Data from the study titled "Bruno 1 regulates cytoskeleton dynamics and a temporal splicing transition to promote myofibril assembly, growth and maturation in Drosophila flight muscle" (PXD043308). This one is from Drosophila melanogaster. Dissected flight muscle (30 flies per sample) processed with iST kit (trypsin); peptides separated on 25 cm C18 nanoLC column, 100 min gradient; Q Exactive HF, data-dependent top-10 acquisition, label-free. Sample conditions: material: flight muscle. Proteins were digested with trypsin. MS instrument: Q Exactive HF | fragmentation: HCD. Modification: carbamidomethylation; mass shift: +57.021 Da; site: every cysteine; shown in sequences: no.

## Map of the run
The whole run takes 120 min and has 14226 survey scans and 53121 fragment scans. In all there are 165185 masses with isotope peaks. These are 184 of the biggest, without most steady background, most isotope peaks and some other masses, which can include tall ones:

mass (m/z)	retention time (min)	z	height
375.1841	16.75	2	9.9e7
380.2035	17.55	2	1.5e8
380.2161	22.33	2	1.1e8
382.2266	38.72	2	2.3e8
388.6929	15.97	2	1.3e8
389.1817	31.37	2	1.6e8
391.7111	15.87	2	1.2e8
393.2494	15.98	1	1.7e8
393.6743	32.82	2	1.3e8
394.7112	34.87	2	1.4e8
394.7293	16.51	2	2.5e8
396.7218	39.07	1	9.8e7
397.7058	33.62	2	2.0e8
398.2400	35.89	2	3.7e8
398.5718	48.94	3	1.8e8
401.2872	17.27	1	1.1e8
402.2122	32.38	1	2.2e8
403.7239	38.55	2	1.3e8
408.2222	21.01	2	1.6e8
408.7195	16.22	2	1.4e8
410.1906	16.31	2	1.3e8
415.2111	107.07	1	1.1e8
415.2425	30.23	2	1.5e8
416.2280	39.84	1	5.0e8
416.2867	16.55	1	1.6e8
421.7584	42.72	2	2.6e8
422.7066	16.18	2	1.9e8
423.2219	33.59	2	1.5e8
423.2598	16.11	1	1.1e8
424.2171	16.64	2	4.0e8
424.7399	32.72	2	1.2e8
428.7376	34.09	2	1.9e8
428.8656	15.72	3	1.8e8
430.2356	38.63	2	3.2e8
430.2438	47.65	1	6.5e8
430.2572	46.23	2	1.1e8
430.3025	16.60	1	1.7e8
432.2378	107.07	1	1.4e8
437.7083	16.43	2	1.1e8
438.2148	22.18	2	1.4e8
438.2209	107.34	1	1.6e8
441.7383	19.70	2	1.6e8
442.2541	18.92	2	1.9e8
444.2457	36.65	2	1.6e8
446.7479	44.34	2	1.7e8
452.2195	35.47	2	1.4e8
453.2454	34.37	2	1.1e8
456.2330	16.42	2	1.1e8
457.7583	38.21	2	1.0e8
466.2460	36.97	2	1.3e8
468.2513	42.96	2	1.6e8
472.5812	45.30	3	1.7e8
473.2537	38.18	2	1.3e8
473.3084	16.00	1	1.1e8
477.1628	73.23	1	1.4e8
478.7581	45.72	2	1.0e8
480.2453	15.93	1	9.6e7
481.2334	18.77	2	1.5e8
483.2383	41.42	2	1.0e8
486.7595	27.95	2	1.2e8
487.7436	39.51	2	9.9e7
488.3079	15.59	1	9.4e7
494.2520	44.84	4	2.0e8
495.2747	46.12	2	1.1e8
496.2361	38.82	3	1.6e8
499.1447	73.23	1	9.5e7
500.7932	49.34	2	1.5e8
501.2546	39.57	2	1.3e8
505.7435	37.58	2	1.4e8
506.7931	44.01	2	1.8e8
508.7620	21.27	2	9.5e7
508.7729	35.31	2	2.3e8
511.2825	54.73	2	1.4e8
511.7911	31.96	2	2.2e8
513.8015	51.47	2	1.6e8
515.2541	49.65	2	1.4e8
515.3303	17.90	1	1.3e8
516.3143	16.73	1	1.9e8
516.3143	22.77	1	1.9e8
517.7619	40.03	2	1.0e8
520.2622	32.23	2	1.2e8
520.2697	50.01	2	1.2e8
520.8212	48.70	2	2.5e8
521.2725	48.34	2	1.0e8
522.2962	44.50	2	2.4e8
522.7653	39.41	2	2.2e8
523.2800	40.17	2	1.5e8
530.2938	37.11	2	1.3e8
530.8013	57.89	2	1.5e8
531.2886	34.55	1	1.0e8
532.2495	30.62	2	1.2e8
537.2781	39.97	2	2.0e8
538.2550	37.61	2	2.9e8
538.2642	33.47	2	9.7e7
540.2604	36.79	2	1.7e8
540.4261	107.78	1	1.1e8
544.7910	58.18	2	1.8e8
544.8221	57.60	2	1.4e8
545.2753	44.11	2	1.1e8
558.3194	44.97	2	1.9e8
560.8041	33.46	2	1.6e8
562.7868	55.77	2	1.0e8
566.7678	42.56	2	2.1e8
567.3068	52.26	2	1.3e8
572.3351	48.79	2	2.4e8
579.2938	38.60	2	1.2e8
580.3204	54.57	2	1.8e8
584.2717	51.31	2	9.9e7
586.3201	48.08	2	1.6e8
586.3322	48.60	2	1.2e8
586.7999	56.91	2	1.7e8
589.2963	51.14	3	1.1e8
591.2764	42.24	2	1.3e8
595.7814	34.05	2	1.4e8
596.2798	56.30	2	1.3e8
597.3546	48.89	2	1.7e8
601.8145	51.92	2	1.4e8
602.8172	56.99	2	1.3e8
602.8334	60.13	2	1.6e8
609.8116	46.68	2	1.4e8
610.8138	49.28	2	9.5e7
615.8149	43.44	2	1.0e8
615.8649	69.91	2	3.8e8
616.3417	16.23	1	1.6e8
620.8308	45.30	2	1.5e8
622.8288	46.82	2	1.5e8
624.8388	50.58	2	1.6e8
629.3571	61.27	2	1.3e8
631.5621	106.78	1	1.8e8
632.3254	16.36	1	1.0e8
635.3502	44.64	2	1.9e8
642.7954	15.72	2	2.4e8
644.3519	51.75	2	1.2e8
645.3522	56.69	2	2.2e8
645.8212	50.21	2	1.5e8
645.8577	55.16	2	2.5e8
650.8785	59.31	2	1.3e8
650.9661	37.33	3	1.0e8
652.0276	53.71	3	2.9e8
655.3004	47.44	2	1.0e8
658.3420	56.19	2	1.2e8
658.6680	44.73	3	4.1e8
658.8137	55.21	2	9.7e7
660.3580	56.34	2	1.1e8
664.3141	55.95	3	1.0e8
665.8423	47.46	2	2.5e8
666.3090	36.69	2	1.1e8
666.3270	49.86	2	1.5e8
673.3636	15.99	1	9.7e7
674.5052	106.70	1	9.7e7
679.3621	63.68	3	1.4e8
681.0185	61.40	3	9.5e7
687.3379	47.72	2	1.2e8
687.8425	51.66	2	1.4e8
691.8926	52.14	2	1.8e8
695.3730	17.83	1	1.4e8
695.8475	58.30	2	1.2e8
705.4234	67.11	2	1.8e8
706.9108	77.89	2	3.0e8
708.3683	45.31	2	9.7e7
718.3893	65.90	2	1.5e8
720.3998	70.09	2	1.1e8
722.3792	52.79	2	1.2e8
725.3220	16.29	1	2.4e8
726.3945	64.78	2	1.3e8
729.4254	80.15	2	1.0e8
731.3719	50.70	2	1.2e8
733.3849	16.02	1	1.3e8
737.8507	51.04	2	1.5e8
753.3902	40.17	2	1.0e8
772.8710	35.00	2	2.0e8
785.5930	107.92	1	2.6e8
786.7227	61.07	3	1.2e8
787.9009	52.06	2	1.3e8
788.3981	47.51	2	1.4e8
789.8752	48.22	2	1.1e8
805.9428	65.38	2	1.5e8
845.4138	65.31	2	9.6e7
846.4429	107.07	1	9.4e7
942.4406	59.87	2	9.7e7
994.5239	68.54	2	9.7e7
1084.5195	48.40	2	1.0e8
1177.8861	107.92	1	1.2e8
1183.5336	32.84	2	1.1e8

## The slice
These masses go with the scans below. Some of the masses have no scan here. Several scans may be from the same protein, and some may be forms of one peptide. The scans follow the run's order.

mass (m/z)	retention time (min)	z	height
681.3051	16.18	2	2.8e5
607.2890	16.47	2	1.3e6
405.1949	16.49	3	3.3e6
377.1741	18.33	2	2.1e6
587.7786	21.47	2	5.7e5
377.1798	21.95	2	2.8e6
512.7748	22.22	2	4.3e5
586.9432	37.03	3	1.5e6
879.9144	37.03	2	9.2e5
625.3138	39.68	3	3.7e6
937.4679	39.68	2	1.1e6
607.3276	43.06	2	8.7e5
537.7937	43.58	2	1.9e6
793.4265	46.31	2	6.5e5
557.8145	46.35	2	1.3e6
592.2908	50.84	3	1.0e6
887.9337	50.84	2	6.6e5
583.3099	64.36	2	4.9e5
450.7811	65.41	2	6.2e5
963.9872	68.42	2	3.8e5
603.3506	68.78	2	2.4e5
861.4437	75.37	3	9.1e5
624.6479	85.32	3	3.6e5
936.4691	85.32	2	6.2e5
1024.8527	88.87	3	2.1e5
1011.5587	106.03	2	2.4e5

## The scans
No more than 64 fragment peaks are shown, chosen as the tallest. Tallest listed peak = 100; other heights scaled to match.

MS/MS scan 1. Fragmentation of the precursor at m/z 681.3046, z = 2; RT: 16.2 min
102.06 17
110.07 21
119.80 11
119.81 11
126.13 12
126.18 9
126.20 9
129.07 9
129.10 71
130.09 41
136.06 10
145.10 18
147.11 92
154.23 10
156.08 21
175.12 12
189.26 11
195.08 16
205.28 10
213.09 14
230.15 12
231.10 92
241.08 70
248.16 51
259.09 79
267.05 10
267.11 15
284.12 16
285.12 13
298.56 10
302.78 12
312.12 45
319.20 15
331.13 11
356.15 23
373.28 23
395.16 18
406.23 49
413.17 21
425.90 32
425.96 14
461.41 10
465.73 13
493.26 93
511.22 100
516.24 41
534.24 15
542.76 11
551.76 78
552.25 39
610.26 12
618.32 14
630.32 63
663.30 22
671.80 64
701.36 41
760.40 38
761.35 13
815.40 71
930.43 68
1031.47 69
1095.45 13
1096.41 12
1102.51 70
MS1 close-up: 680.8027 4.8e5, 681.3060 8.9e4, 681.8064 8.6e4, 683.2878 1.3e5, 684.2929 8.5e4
Peaks accounted for: y1 +K 147.11, y2 +T 248.16, y3 +A 319.20, y4 +S 406.23, y5 +S 493.26, y6 +H 630.32, y7 +A 701.36, y8 +N 815.40, y9 +D 930.43, y10 +T 1031.47, y10 2+ 516.24, y11 +A 1102.51, y11 2+ 551.76, b2 +EE 259.09, y1-H2O 129.10, y1-NH3 130.09, y2-H2O 230.15, b2-H2O 241.08, b3-H2O 312.12, b4-H2O 413.17, b11-NH3 1096.41, a1 102.06, a2 231.10, prec-H2O 2+ 671.80, int. TDN 331.13, imm(H) 110.07
Best match: EEATDNAHSSATK isolated at M+1
Est. probability: 0.99
Competing matches: none in contention
Protein: CAP, isoform AC (CAP, A0A6M3QH40)

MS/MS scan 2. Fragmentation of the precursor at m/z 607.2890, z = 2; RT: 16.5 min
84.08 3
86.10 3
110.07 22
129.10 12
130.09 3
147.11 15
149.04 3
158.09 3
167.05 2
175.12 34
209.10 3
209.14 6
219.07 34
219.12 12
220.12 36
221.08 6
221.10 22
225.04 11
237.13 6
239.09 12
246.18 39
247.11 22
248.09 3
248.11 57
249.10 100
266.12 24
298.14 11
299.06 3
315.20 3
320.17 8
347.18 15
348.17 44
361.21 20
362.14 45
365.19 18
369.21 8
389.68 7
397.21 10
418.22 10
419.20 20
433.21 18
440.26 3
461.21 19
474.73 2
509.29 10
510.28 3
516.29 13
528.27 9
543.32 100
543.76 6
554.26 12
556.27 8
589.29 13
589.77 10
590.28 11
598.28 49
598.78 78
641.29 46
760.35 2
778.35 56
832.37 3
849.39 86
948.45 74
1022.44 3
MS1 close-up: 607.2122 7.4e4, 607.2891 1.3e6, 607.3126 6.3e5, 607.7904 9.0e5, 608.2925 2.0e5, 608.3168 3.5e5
Peaks accounted for: y1 +R 175.12, y4 +SYE 554.26, y5 +S 641.29, y6 +H 778.35, y6 2+ 389.68, y7 +A 849.39, y8 +V 948.45, y8 2+ 474.73, b2 +QH 266.12, b3 +V 365.19, y1-NH3 158.09, b2-H2O 248.11, b2-NH3 249.10, b3-H2O 347.18, b3-NH3 348.17, b4-H2O 418.22, b4-NH3 419.20, b5-NH3 556.27, b9-NH3 1022.44, prec-H2O 2+ 598.28, prec-NH3 2+ 598.78, int. AH 209.10, int. HV-CO 209.14, int. HV 237.13, imm(H) 110.07
Best match: QHVAHSSYER
Est. probability: 0.99
Competing matches: none in contention
Protein: Mitochondrial import inner membrane translocase subunit Tim21 (Dmel\CG7382, Q9VMR0)

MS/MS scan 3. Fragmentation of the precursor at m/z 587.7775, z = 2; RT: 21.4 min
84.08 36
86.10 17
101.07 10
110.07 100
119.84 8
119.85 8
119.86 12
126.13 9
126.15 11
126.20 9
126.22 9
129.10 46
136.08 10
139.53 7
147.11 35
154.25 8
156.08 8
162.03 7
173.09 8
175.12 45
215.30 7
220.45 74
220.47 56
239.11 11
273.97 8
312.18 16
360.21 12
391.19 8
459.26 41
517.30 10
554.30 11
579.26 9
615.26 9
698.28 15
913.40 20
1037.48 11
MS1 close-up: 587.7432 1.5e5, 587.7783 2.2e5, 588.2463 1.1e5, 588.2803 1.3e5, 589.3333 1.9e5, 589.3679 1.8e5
Peaks accounted for: y1 +K 147.11, y4 +PSQ 459.26, y9 1037.48, b2 +HT 239.11, b5 +DNF 615.26, y1-H2O 129.10, b6-H2O 698.28, prec-NH3 2+ 579.26, imm(K-NH3) 84.08, imm(Q) 101.07, imm(H) 110.07
Best match: HTDNFTPSQK
Est. probability: 0.85
Competing matches: anything else (0.15)
Protein: CAP, isoform AC (CAP, A0A6M3QH40)

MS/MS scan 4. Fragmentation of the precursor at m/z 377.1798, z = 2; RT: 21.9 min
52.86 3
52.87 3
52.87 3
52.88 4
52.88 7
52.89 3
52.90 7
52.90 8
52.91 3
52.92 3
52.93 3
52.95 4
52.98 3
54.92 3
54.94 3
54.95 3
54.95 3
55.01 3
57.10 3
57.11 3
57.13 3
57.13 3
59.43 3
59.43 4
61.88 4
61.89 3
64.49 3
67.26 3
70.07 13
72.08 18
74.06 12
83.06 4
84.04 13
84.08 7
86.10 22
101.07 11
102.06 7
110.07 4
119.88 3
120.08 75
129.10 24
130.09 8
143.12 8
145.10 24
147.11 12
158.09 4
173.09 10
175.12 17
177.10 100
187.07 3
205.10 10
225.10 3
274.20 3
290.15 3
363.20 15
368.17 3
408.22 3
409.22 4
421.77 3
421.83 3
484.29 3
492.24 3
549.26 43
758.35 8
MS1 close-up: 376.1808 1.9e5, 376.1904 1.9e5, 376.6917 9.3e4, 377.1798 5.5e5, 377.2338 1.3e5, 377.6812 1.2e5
Peaks accounted for: y1 +R 175.12, y3 +TS 363.20, y4 +E 492.24, y5 +G 549.26, b2 +GF 205.10, y1-NH3 158.09, a2 177.10, prec-H2O 2+ 368.17, int. GE 187.07, imm(T) 74.06, imm(E-H2O) 84.04, imm(E) 102.06, imm(F) 120.08
Best match: GFGETSR
Est. probability: 0.90
Competing matches: none in contention
Protein: Mitochondrial import inner membrane translocase subunit Tim21 (Dmel\CG7382, Q9VMR0)

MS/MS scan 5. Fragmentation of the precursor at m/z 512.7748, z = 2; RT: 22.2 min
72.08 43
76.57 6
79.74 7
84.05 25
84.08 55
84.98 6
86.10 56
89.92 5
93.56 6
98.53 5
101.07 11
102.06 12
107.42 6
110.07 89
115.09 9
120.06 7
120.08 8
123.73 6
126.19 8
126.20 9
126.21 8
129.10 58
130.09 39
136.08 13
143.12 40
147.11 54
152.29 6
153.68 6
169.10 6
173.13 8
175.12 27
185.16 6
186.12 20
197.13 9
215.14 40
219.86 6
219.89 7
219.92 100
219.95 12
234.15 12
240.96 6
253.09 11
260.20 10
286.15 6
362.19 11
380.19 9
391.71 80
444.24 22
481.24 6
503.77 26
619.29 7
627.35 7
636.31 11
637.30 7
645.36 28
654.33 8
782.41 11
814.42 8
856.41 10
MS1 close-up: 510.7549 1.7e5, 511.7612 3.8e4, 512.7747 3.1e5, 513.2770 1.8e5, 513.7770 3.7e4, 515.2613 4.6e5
Peaks accounted for: y1 +K 147.11, y2 +L 260.20, y5 +EQQ 645.36, y6 +H 782.41, y6 2+ 391.71, b3 +ELH 380.19, b5 +EQ 637.30, y1-H2O 129.10, y1-NH3 130.09, y5-H2O 627.35, b3-H2O 362.19, b5-H2O 619.29, a1 102.06, a2 215.14, prec-H2O 2+ 503.77, imm(E-H2O) 84.05, imm(K-NH3) 84.08, imm(L/I) 86.10, imm(Q) 101.07, imm(H) 110.07
Best match: ELHEQQLK
Est. probability: 0.95
Competing matches: none in contention
Protein: CAP, isoform AC (CAP, A0A6M3QH40)

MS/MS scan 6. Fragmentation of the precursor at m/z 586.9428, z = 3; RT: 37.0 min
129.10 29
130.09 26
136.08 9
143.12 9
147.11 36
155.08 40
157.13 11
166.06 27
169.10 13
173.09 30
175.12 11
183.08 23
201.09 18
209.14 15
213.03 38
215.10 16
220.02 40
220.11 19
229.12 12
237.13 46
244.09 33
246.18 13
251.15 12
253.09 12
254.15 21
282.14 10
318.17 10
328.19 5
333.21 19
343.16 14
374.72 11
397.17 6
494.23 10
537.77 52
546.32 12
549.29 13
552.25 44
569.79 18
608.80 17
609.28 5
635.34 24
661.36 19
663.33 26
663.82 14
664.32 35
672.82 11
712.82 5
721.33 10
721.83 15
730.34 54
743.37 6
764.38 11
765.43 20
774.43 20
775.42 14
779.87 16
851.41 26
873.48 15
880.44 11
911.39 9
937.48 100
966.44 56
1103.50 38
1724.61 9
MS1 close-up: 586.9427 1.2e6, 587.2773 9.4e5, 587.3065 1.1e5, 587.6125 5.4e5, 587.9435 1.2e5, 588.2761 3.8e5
Peaks accounted for: y1 +K 147.11, y2 +V 246.18, y3 +S 333.21, y5 +SE 549.29, y6 +N 663.33, y7 +T 764.38, y8 +S 851.41, y9 +D 966.44, y10 +H 1103.50, y10 2+ 552.25, y11 2+ +L 608.80, y12 2+ +Q 672.82, y13 2+ +D 730.34, y14 2+ +V 779.87, b2 +EA 201.09, y1-H2O 129.10, y1-NH3 130.09, y12-H2O 2+ 663.82, y12-NH3 2+ 664.32, y13-H2O 2+ 721.33, y13-NH3 2+ 721.83, b2-H2O 183.08, b3-H2O 282.14, b4-H2O 397.17, a2 173.09, int. VD 215.10, int. DQ 244.09, int. LH 251.15, int. HD 253.09, int. VDQ 343.16
Best match: EAVDQLHDSTNSESVK
Est. probability: 0.99
Competing matches: none in contention
Protein: mannose-6-phosphate isomerase (Mpi, Q9VH77)

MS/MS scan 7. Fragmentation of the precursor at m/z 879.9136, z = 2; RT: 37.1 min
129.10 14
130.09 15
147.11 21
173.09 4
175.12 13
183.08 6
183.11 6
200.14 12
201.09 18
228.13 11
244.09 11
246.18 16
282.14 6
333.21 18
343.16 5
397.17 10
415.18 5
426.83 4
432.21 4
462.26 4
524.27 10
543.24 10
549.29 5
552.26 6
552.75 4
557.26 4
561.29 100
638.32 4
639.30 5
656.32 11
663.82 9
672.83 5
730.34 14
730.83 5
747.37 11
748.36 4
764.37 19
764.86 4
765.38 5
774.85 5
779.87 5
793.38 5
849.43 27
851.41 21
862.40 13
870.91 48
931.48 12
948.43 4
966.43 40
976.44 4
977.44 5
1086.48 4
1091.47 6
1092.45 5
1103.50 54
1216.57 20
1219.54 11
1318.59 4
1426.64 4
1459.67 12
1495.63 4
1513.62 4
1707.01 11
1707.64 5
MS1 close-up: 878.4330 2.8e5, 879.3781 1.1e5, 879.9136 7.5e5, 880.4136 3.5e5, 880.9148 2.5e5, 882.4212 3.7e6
The same neutral mass as scan 6, in a different charge state and at about the same time. The peaks in common include that scan's y7, y8, y9, y10, y10 2+, y12 2+, y13 2+ and y14 2+.
Peaks accounted for: y1 +K 147.11, y2 +V 246.18, y3 +S 333.21, y4 +E 462.26, y5 +S 549.29, y7 +TN 764.37, y8 +S 851.41, y9 +D 966.43, y10 +H 1103.50, y10 2+ 552.26, y11 +L 1216.57, y12 2+ +Q 672.83, y13 +D 1459.67, y13 2+ 730.34, y14 2+ +V 779.87, b2 +EA 201.09, b4 +VD 415.18, b5 +Q 543.24, b6 +L 656.32, b7 +H 793.38, b14 1513.62, y1-H2O 129.10, y1-NH3 130.09, y9-H2O 948.43, y10-NH3 1086.48, y12-H2O 2+ 663.82, b2-H2O 183.08, b3-H2O 282.14, b4-H2O 397.17, b6-H2O 638.32, b6-NH3 639.30, b9-H2O 977.44, b14-H2O 1495.63, a2 173.09, prec-H2O 2+ 870.91, int. DQ 244.09, int. VDQ 343.16
Best match: EAVDQLHDSTNSESVK
Est. probability: 0.99
Competing matches: none in contention
Protein: mannose-6-phosphate isomerase (Mpi, Q9VH77)

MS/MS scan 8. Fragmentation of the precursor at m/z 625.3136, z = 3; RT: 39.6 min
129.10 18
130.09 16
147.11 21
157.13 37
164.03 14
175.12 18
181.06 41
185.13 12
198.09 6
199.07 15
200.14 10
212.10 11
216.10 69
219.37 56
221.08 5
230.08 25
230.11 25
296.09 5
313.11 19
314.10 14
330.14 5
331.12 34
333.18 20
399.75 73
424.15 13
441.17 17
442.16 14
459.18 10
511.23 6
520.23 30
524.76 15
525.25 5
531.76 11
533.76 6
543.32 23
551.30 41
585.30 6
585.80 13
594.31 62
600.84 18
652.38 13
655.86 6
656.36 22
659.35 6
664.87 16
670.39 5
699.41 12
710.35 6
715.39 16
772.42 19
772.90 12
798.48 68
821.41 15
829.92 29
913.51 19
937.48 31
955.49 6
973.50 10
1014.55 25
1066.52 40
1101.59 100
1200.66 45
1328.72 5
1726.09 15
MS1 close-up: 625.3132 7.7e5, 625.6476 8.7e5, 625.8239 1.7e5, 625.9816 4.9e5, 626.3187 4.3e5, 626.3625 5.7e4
Peaks accounted for: y1 +K 147.11, y3 +GE 333.18, y5 +PI 543.32, y6 +R 699.41, y7 +V 798.48, y7 2+ 399.75, y8 +D 913.51, y9 +T 1014.55, y10 +S 1101.59, y10 2+ 551.30, y11 +V 1200.66, y11 2+ 600.84, y12 +Q 1328.72, y12 2+ 664.87, y13 2+ +T 715.39, y14 2+ +N 772.42, y15 2+ +D 829.92, b2 +SQ 216.10, b3 +D 331.12, y1-H2O 129.10, y1-NH3 130.09, y12-H2O 2+ 655.86, y12-NH3 2+ 656.36, y15-NH3 2+ 821.41, b2-H2O 198.09, b2-NH3 199.07, b3-H2O 313.11, b3-NH3 314.10, int. TQ-H2O 212.10, int. DN 230.08, int. TQ 230.11, int. QDNT 459.18
Best match: SQDNTQVSTDVRPIGEK
Est. probability: 0.99
Competing matches: none in contention
Protein: Mitochondrial import inner membrane translocase subunit Tim21 (Dmel\CG7382, Q9VMR0)

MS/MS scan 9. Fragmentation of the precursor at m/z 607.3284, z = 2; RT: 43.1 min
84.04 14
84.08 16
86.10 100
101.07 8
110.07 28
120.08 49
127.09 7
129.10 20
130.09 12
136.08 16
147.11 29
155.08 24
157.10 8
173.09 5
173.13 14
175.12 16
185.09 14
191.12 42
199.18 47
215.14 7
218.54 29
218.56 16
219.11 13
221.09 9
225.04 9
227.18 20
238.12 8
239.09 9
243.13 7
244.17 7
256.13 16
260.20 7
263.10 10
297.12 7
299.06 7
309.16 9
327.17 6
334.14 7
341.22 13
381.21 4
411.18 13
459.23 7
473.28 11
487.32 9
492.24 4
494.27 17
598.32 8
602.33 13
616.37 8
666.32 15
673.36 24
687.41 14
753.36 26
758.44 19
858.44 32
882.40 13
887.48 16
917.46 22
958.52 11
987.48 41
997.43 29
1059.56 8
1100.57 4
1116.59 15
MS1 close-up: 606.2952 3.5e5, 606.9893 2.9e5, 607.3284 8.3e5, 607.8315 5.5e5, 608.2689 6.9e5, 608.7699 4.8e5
Peaks accounted for: y1 +R 175.12, y4 +ANL 473.28, y5 +E 602.33, y6 +A 673.36, y8 +GQ 858.44, y9 +E 987.48, y10 +L 1100.57, b2 +IL 227.18, a2 199.18, imm(E-H2O) 84.04, imm(L/I) 86.10, imm(Q) 101.07
Best match: ILEGQAEANLR
Est. probability: 0.95
Competing matches: none in contention
Protein: CAP, isoform AC (CAP, A0A6M3QH40)
Apparently also in the isolation window: PGTAEAAEGGILK (2+, m/z 607.32): y1 147.11, b2 155.08, b3 256.13, y2 260.20, b4 327.17, y5 487.32, y7 687.41, y8 758.44, y9 887.48, y10 958.52, y12 1116.59

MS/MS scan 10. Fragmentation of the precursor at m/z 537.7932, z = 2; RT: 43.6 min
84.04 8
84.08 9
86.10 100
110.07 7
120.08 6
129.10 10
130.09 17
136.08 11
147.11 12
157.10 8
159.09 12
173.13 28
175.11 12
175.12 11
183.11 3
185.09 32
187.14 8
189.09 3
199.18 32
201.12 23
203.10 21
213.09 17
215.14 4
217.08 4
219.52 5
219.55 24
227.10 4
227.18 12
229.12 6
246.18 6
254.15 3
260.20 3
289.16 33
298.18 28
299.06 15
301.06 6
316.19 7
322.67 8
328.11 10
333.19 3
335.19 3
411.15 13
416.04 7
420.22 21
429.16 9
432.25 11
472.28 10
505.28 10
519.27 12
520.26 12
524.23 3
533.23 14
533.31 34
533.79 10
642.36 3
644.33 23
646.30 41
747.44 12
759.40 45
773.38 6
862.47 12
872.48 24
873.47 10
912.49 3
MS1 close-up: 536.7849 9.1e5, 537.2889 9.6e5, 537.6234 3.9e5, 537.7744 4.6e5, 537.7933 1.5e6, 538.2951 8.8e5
Peaks accounted for: y1 +R 175.12, y2 +N 289.16, y4 +ED 533.23, y6 +IL 759.40, y7 +I 872.48, b2 +TT 203.10, b3 +I 316.19, b2-H2O 185.09, b3-H2O 298.18, a2 175.11, imm(E-H2O) 84.04, imm(L/I) 86.10
Best match: TTIILEDNR
Est. probability: 0.99
Competing matches: none in contention
Protein: Mitochondrial import inner membrane translocase subunit Tim21 (Dmel\CG7382, Q9VMR0)
Apparently also in the isolation window: DPDTIISASR (2+, m/z 537.78): b2 213.09, b3 328.11, y3 333.19, y4 420.22, b4 429.16, y5 533.31, y7 747.44, y8 862.47

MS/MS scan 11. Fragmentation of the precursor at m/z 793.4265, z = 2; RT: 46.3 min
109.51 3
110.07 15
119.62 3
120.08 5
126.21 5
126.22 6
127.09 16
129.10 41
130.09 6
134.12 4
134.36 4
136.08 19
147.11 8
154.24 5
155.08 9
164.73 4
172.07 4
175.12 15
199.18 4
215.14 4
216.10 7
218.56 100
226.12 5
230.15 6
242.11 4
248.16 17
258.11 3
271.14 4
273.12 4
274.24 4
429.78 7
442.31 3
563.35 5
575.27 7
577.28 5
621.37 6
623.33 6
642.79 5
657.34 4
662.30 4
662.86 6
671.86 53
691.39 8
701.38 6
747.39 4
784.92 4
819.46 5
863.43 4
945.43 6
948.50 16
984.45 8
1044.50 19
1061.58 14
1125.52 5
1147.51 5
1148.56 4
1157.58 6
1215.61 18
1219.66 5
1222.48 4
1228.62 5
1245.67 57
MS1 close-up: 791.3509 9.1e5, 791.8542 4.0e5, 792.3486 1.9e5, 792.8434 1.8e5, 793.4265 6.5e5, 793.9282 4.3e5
Peaks accounted for: y1 +K 147.11, y2 +T 248.16, y5 +TTI 563.35, y6 +Q 691.39, y7 +Q 819.46, y8 +E 948.50, y9 +L 1061.58, y11 +PS 1245.67, y11 2+ 623.33, y12 2+ +P 671.86, y1-H2O 129.10, y1-NH3 130.09, y2-H2O 230.15, y11-NH3 1228.62, y12-H2O 2+ 662.86, b3-H2O 226.12, prec-NH3 2+ 784.92, int. SGP 242.11
Best match: VSGPPSLEQQTTITK
Est. probability: 0.99
Competing matches: none in contention
Protein: LD38433p (Dmel\CG5112, Q9VBQ5)

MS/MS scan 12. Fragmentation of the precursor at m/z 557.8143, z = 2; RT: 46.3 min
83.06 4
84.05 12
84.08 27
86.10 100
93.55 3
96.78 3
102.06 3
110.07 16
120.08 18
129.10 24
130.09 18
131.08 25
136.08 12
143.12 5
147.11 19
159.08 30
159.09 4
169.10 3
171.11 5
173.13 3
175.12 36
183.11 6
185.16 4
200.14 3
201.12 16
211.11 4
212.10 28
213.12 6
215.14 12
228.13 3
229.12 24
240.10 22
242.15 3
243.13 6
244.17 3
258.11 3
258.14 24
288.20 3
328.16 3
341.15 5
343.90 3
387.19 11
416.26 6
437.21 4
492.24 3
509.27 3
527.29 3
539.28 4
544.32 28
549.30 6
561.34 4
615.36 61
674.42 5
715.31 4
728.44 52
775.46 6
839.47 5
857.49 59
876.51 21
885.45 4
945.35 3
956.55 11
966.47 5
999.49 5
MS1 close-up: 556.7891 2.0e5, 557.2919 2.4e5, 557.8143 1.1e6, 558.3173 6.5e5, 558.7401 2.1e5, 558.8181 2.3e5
Peaks accounted for: y1 +R 175.12, y2 +I 288.20, y3 +Q 416.26, y4 +Q 544.32, y5 +A 615.36, y6 +L 728.44, y7 +E 857.49, y8 +V 956.55, b2 +SA 159.08, b3 +V 258.14, b4 +E 387.19, y7-H2O 839.47, a2 131.08, prec-NH3 2+ 549.30, int. AV-CO 143.12, int. AV 171.11, int. VE-CO 201.12, int. VE-H2O 211.11, int. EL-CO 215.14, int. VE 229.12, int. QI 242.15, int. EL 243.13, imm(E-H2O) 84.05, imm(L/I) 86.10, imm(E) 102.06
Best match: SAVELAQQIR
Est. probability: 0.99
Competing matches: none in contention
Protein: LD38433p (Dmel\CG5112, Q9VBQ5)

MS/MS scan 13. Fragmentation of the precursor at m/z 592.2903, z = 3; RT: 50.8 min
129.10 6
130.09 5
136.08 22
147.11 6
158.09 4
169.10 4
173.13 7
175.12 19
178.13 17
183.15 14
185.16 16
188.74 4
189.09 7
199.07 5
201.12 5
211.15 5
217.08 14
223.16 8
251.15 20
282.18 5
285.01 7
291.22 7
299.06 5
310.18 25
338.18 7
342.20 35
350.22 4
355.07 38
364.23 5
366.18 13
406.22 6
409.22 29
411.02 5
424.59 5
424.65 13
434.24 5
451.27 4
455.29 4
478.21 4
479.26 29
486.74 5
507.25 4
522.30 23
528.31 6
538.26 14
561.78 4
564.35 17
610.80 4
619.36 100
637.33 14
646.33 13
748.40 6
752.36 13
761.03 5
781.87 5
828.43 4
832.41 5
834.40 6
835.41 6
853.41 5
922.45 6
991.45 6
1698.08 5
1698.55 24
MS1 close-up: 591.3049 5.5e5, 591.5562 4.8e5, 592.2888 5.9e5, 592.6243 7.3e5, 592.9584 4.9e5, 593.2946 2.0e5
Peaks accounted for: y1 +R 175.12, y2 +Y 338.18, y3 +A 409.22, y4 +L 522.30, y5 +P 619.36, y5 2+ 310.18, y6 +E 748.40, b2 +TD 217.08, b5 +ALH 538.26, b6 +V 637.33, b7 +D 752.36, b8 +T 853.41, y1-NH3 158.09, b2-H2O 199.07, a2 189.09, int. PL-CO 183.15, int. PL 211.15, int. LH-CO 223.16, int. LH 251.15, int. PLA 282.18, int. LHV 350.22, imm(Y) 136.08
Best match: TDALHVDTSSEPLAYR
Est. probability: 0.99
Competing matches: none in contention
Protein: CAP, isoform AC (CAP, A0A6M3QH40)

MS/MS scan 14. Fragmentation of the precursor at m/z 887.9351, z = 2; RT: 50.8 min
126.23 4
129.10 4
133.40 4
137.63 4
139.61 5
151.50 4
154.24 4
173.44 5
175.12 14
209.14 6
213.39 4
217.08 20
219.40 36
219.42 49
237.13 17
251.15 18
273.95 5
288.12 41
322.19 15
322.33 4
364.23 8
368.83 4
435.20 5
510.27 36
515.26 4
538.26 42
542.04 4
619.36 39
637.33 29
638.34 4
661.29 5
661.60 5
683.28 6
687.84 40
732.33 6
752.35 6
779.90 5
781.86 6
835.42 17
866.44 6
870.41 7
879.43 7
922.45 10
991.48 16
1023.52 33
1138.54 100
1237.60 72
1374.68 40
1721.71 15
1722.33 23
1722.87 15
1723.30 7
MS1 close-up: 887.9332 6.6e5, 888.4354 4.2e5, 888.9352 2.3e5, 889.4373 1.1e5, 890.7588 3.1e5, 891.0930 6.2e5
The same neutral mass as scan 13, at another charge and at about the same time. The peaks in common include scan 13's b2, b5, b6, b7, y1 and y5.
Peaks accounted for: y1 +R 175.12, y5 619.36, y7 +SE 835.42, y8 +S 922.45, y9 +T 1023.52, y10 +D 1138.54, y11 +V 1237.60, y12 +H 1374.68, y12 2+ 687.84, y14 2+ +AL 779.90, b2 +TD 217.08, b3 +A 288.12, b5 +LH 538.26, b6 +V 637.33, b7 +D 752.35, a5 510.27, prec-NH3 2+ 879.43, int. HV-CO 209.14, int. HV 237.13, int. LH 251.15, int. ALH 322.19
Best match: TDALHVDTSSEPLAYR
Est. probability: 0.99
Competing matches: none in contention
Protein: CAP, isoform AC (CAP, A0A6M3QH40)

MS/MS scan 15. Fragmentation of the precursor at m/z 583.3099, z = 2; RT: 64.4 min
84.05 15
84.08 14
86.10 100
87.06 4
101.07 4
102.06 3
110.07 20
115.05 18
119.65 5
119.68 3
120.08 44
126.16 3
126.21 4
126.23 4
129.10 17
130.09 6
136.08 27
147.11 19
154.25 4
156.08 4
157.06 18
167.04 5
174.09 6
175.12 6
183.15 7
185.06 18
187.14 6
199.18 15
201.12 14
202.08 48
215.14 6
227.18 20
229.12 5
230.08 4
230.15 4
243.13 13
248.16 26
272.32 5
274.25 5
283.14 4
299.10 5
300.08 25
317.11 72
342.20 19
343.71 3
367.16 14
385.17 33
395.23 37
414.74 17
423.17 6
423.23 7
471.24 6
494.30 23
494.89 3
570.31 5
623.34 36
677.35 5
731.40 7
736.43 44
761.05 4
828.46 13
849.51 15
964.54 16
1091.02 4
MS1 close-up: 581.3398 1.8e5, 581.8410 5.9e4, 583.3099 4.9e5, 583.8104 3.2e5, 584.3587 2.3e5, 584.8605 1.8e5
Peaks accounted for: y1 +K 147.11, y2 +T 248.16, y3 +F 395.23, y4 +V 494.30, y5 +E 623.34, y6 +L 736.43, y7 +L 849.51, y8 +D 964.54, b2 +SN 202.08, b3 +D 317.11, y1-H2O 129.10, y1-NH3 130.09, y2-H2O 230.15, b2-NH3 185.06, b3-H2O 299.10, b3-NH3 300.08, a2 174.09, int. LL-CO 199.18, int. DL-CO 201.12, int. LE-CO 215.14, int. LL 227.18, int. DL 229.12, int. ND 230.08, int. LE 243.13, int. DLL 342.20, int. DLLE 471.24, imm(E-H2O) 84.05, imm(K-NH3) 84.08, imm(L/I) 86.10, imm(N) 87.06, imm(E) 102.06, imm(F) 120.08
Best match: SNDLLEVFTK
Est. probability: 0.99
Competing matches: none in contention
Protein: mannose-6-phosphate isomerase (Mpi, Q9VH77)

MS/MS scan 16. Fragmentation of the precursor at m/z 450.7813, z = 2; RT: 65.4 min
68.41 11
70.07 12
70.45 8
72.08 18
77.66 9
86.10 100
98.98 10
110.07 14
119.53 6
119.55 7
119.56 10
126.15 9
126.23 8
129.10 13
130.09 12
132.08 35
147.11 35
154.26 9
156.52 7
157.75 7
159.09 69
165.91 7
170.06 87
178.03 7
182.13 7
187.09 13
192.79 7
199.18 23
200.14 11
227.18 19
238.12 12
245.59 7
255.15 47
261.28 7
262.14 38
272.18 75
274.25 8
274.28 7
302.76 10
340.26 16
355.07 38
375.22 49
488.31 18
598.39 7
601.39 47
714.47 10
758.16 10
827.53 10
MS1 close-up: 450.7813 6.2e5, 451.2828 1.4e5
Peaks accounted for: y1 +K 147.11, y2 +D 262.14, y3 +L 375.22, y4 +L 488.31, y5 +L 601.39, y6 +I 714.47, y1-H2O 129.10, y1-NH3 130.09, a2 272.18, int. IL-CO 199.18, int. IL 227.18, int. ILL 340.26, imm(L/I) 86.10, imm(W) 159.09
Best match: WILLLDK
Est. probability: 0.99
Competing matches: none in contention
Protein: eIF-4F 25 kDa subunit (eIF4E3, Q9VSG1)

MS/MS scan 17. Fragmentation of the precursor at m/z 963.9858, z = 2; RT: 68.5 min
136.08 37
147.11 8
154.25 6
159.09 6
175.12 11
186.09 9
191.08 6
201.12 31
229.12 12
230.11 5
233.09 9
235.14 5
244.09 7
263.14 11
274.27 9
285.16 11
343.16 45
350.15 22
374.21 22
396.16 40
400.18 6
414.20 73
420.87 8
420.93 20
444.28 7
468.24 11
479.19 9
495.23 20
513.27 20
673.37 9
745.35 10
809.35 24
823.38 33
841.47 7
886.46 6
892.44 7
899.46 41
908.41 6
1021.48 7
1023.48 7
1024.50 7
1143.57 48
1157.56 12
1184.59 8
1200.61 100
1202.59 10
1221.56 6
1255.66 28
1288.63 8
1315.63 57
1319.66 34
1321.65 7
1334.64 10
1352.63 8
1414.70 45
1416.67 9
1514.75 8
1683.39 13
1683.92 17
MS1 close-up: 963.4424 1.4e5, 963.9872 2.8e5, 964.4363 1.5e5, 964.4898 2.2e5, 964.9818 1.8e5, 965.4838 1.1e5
Peaks accounted for: y1 +R 175.12, y3 +QA 374.21, y6 +ALD 673.37, y8 +PE 899.46, y10 +PF 1143.57, y11 +G 1200.61, y12 +D 1315.63, y13 +V 1414.70, b2 +DL 229.12, b3 +N 343.16, b4 +A 414.20, b5 +V 513.27, a2 201.12, int. NA 186.09, int. DQ 244.09, int. NAV 285.16
Best match: DLNAVVDGPFPEALDQAR
Est. probability: 0.99
Competing matches: none in contention
Protein: LD38433p (Dmel\CG5112, Q9VBQ5)

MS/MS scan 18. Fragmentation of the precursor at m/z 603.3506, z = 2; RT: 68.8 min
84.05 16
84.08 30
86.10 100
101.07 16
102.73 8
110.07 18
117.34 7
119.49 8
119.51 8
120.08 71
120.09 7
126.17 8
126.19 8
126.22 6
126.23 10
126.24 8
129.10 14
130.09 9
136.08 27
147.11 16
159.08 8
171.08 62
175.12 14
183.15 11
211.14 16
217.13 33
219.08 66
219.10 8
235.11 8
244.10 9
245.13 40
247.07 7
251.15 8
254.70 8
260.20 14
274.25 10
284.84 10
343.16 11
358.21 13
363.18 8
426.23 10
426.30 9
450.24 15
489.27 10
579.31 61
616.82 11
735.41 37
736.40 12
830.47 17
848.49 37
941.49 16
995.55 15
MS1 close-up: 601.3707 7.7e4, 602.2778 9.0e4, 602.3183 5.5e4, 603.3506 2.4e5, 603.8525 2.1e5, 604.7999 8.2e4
Peaks accounted for: y1 +K 147.11, y5 579.31, y7 +GV 735.41, y8 +L 848.49, y9 +F 995.55, b2 +LP 211.14, b3 +F 358.21, y1-H2O 129.10, y1-NH3 130.09, y8-H2O 830.47, a2 183.15, int. PF-CO 217.13, int. FS 235.11, int. PF 245.13, imm(K-NH3) 84.08, imm(L/I) 86.10, imm(F) 120.08
Best match: LPFLGVPFSTK
Est. probability: 0.99
Competing matches: none in contention
Protein: LD38433p (Dmel\CG5112, Q9VBQ5)

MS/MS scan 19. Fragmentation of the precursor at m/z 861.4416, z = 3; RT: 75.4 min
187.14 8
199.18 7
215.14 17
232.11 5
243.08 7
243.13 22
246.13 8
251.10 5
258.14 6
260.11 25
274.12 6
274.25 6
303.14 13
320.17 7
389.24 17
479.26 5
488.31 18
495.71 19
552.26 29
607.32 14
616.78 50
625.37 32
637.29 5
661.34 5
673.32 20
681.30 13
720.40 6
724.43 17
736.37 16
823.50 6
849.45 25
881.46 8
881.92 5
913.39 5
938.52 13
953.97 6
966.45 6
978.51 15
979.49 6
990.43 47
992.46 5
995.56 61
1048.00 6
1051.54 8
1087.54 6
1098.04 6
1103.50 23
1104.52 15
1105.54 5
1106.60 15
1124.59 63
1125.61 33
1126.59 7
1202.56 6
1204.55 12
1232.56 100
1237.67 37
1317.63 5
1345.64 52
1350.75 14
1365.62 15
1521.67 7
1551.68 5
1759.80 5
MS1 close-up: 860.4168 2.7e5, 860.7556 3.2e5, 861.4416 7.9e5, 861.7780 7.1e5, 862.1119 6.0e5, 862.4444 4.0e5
Peaks accounted for: y3 +LEK 389.24, y4 +V 488.31, y5 +H 625.37, y6 +V 724.43, y7 +V 823.50, y8 +D 938.52, y9 +G 995.56, y10 +E 1124.59, y11 +L 1237.67, y12 +L 1350.75, b2 +YR 320.17, b8 990.43, b8 2+ 495.71, b9 +L 1103.50, b9 2+ 552.26, b10 +E 1232.56, b10 2+ 616.78, b11 +L 1345.64, b11 2+ 673.32, b15 1759.80, b17 2+ +VV 979.49, b18 2+ +H 1048.00, y2-H2O 258.14, y9-NH3 978.51, y10-H2O 1106.60, b2-NH3 303.14, a10 1204.55, a11 1317.63, int. EL-CO 215.14, int. EL 243.13, int. HVLE 479.26
Best match: YRPQNSDELELLEGDVVHVLEK
Est. probability: 0.99
Competing matches: none in contention
Protein: CAP, isoform AC (CAP, A0A6M3QH40)

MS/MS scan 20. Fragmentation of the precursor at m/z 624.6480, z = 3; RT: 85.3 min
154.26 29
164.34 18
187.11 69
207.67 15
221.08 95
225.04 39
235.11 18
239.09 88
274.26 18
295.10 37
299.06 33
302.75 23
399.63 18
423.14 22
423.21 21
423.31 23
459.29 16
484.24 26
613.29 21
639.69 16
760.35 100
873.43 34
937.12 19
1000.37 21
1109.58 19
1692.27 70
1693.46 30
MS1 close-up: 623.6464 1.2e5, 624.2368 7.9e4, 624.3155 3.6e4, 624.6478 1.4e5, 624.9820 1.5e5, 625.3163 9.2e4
Peaks accounted for: y4 484.24, y5 +E 613.29, y6 +F 760.35, y7 +I 873.43, a2 187.11
Best match: DVDQLLESVIFESSYK
Est. probability: 0.90
Competing matches: none in contention
Protein: mannose-6-phosphate isomerase (Mpi, Q9VH77)

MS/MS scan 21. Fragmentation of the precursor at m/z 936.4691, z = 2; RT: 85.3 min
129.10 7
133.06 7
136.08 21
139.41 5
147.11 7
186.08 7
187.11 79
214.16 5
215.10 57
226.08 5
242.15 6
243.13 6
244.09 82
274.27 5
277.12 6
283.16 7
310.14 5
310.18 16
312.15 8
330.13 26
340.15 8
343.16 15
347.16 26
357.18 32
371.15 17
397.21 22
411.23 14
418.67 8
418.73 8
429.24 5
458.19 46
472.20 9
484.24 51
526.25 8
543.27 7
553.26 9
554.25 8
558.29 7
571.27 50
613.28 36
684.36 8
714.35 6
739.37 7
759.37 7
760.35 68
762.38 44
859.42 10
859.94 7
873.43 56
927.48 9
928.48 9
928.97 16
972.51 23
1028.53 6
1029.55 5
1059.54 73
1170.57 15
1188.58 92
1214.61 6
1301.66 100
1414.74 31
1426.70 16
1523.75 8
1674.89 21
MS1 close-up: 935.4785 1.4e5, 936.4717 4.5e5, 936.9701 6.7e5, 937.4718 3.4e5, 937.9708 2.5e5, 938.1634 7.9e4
The same neutral mass as scan 20, at another charge and at about the same time. The peaks in common include scan 20's y4, y5, y6 and y7.
Peaks accounted for: y1 +K 147.11, y2 +Y 310.18, y3 +S 397.21, y4 +S 484.24, y5 +E 613.28, y6 +F 760.35, y7 +I 873.43, y8 +V 972.51, y9 +S 1059.54, y10 +E 1188.58, y11 +L 1301.66, y12 +L 1414.74, b2 +DV 215.10, b3 +D 330.13, b4 +Q 458.19, b5 +L 571.27, b6 +L 684.36, y1-H2O 129.10, y10-H2O 1170.57, b5-H2O 553.26, b5-NH3 554.25, a2 187.11, a5 543.27, int. QL-CO 214.16, int. QL 242.15, int. LE 243.13, int. DQ 244.09, int. FE 277.12, int. VDQ 343.16, int. DQL 357.18, int. LESV 429.24, imm(Y) 136.08
Best match: DVDQLLESVIFESSYK
Est. probability: 0.99
Competing matches: none in contention
Protein: mannose-6-phosphate isomerase (Mpi, Q9VH77)

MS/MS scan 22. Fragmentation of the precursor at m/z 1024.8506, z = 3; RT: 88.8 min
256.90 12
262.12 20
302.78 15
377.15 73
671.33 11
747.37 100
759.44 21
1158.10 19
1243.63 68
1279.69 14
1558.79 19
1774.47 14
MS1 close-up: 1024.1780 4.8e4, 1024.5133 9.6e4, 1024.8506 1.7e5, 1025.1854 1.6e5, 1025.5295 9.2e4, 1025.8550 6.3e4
Peaks accounted for: y7 747.37, y12 1243.63, b2 +FN 262.12, b3 +D 377.15
Best match: FNDFAYFSLFNVLHLPATQVPMGLDSK isolated at M+1
Est. probability: 0.45
Competing matches: FNDFAYFSLFN[Deamidated]VLHLPATQVPMGLDSK (0.15); anything else (0.40)
The 1 Da shift has two readings: isotope or deamidation.
Protein: LD38433p (Dmel\CG5112, Q9VBQ5), if the peptide is right

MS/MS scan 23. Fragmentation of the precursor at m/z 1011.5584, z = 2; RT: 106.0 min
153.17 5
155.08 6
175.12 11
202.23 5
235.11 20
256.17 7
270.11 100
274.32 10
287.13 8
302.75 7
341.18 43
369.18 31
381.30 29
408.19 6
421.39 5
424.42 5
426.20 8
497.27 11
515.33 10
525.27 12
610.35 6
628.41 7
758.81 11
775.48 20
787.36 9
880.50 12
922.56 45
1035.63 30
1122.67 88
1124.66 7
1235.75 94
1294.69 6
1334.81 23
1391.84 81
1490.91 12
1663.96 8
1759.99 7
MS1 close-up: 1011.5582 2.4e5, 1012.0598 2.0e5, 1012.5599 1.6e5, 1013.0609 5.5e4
Peaks accounted for: y1 +R 175.12, y4 +NLI 515.33, y5 +L 628.41, y6 +F 775.48, y7 +F 922.56, y8 +L 1035.63, y9 +S 1122.67, y10 +L 1235.75, y11 +V 1334.81, y12 +G 1391.84, y13 +V 1490.91, y16 +PGD 1759.99, y16 2+ 880.50, b8 787.36, a2 235.11, int. PG 155.08, int. VGV 256.17, int. PGD 270.11, int. PGDV 369.18, int. PGDVG 426.20, int. PGDVGV 525.27
Best match: DFPGDVGVLSLFFLNLIR
Est. probability: 0.99
Competing matches: none in contention
Protein: mannose-6-phosphate isomerase (Mpi, Q9VH77)

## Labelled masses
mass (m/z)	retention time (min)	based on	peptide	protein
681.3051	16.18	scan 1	EEATDNAHSSATK isolated at M+1	CAP
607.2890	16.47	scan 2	QHVAHSSYER	Mitochondrial import inner membrane translocase subunit Tim21 (Q9VMR0)
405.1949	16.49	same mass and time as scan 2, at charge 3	QHVAHSSYER	Mitochondrial import inner membrane translocase subunit Tim21 (Q9VMR0)
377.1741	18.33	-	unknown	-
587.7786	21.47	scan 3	HTDNFTPSQK	CAP
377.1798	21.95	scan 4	GFGETSR	Mitochondrial import inner membrane translocase subunit Tim21 (Q9VMR0)
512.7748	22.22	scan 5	ELHEQQLK	CAP
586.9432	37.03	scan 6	EAVDQLHDSTNSESVK	Mpi
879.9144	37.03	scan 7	EAVDQLHDSTNSESVK	Mpi
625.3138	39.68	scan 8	SQDNTQVSTDVRPIGEK	Mitochondrial import inner membrane translocase subunit Tim21 (Q9VMR0)
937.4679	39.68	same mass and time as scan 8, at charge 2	SQDNTQVSTDVRPIGEK	Mitochondrial import inner membrane translocase subunit Tim21 (Q9VMR0)
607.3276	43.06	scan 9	ILEGQAEANLR	CAP
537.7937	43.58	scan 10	TTIILEDNR	Mitochondrial import inner membrane translocase subunit Tim21 (Q9VMR0)
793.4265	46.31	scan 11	VSGPPSLEQQTTITK	LD38433p (Q9VBQ5)
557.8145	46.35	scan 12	SAVELAQQIR	LD38433p (Q9VBQ5)
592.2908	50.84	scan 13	TDALHVDTSSEPLAYR	CAP
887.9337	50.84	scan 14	TDALHVDTSSEPLAYR	CAP
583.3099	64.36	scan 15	SNDLLEVFTK	Mpi
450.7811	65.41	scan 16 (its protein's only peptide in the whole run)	WILLLDK	eIF4E3 (rests on one peptide)
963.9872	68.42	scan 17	DLNAVVDGPFPEALDQAR	LD38433p (Q9VBQ5)
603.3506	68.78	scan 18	LPFLGVPFSTK	LD38433p (Q9VBQ5)
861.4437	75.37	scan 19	YRPQNSDELELLEGDVVHVLEK	CAP
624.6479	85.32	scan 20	DVDQLLESVIFESSYK	Mpi
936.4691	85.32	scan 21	DVDQLLESVIFESSYK	Mpi
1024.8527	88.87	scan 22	FNDFAYFSLFNVLHLPATQVPMGLDSK isolated at M+1 (only a guess)	LD38433p (Q9VBQ5), if the peptide is right
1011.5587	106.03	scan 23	DFPGDVGVLSLFFLNLIR	Mpi

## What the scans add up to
- Scans 1, 3, 5, 9, 13, 14 and 19: 6 peptides of CAP, isoform AC (CAP, A0A6M3QH40). These scans cover residues 1589-1596, 1746-1756, 1790-1802, 2280-2289, 2500-2515 and 2520-2541 of its 2568 residues.
- Scans 2, 4, 8 and 10: 4 peptides of Mitochondrial import inner membrane translocase subunit Tim21 (Dmel\CG7382, Q9VMR0). These scans cover residues 52-68, 133-139, 144-153 and 201-209 of its 236 residues.
- Scans 6, 7, 15, 20, 21 and 23: 4 peptides of mannose-6-phosphate isomerase (Mpi, Q9VH77). These scans cover residues 150-165, 196-205, 209-226 and 269-284 of its 396 residues.
- Scans 11, 12, 17 and 18: 4 peptides of LD38433p (Dmel\CG5112, Q9VBQ5). These scans cover residues 37-61, 84-101 and 120-130 of its 523 residues. Scan 22 may belong here too.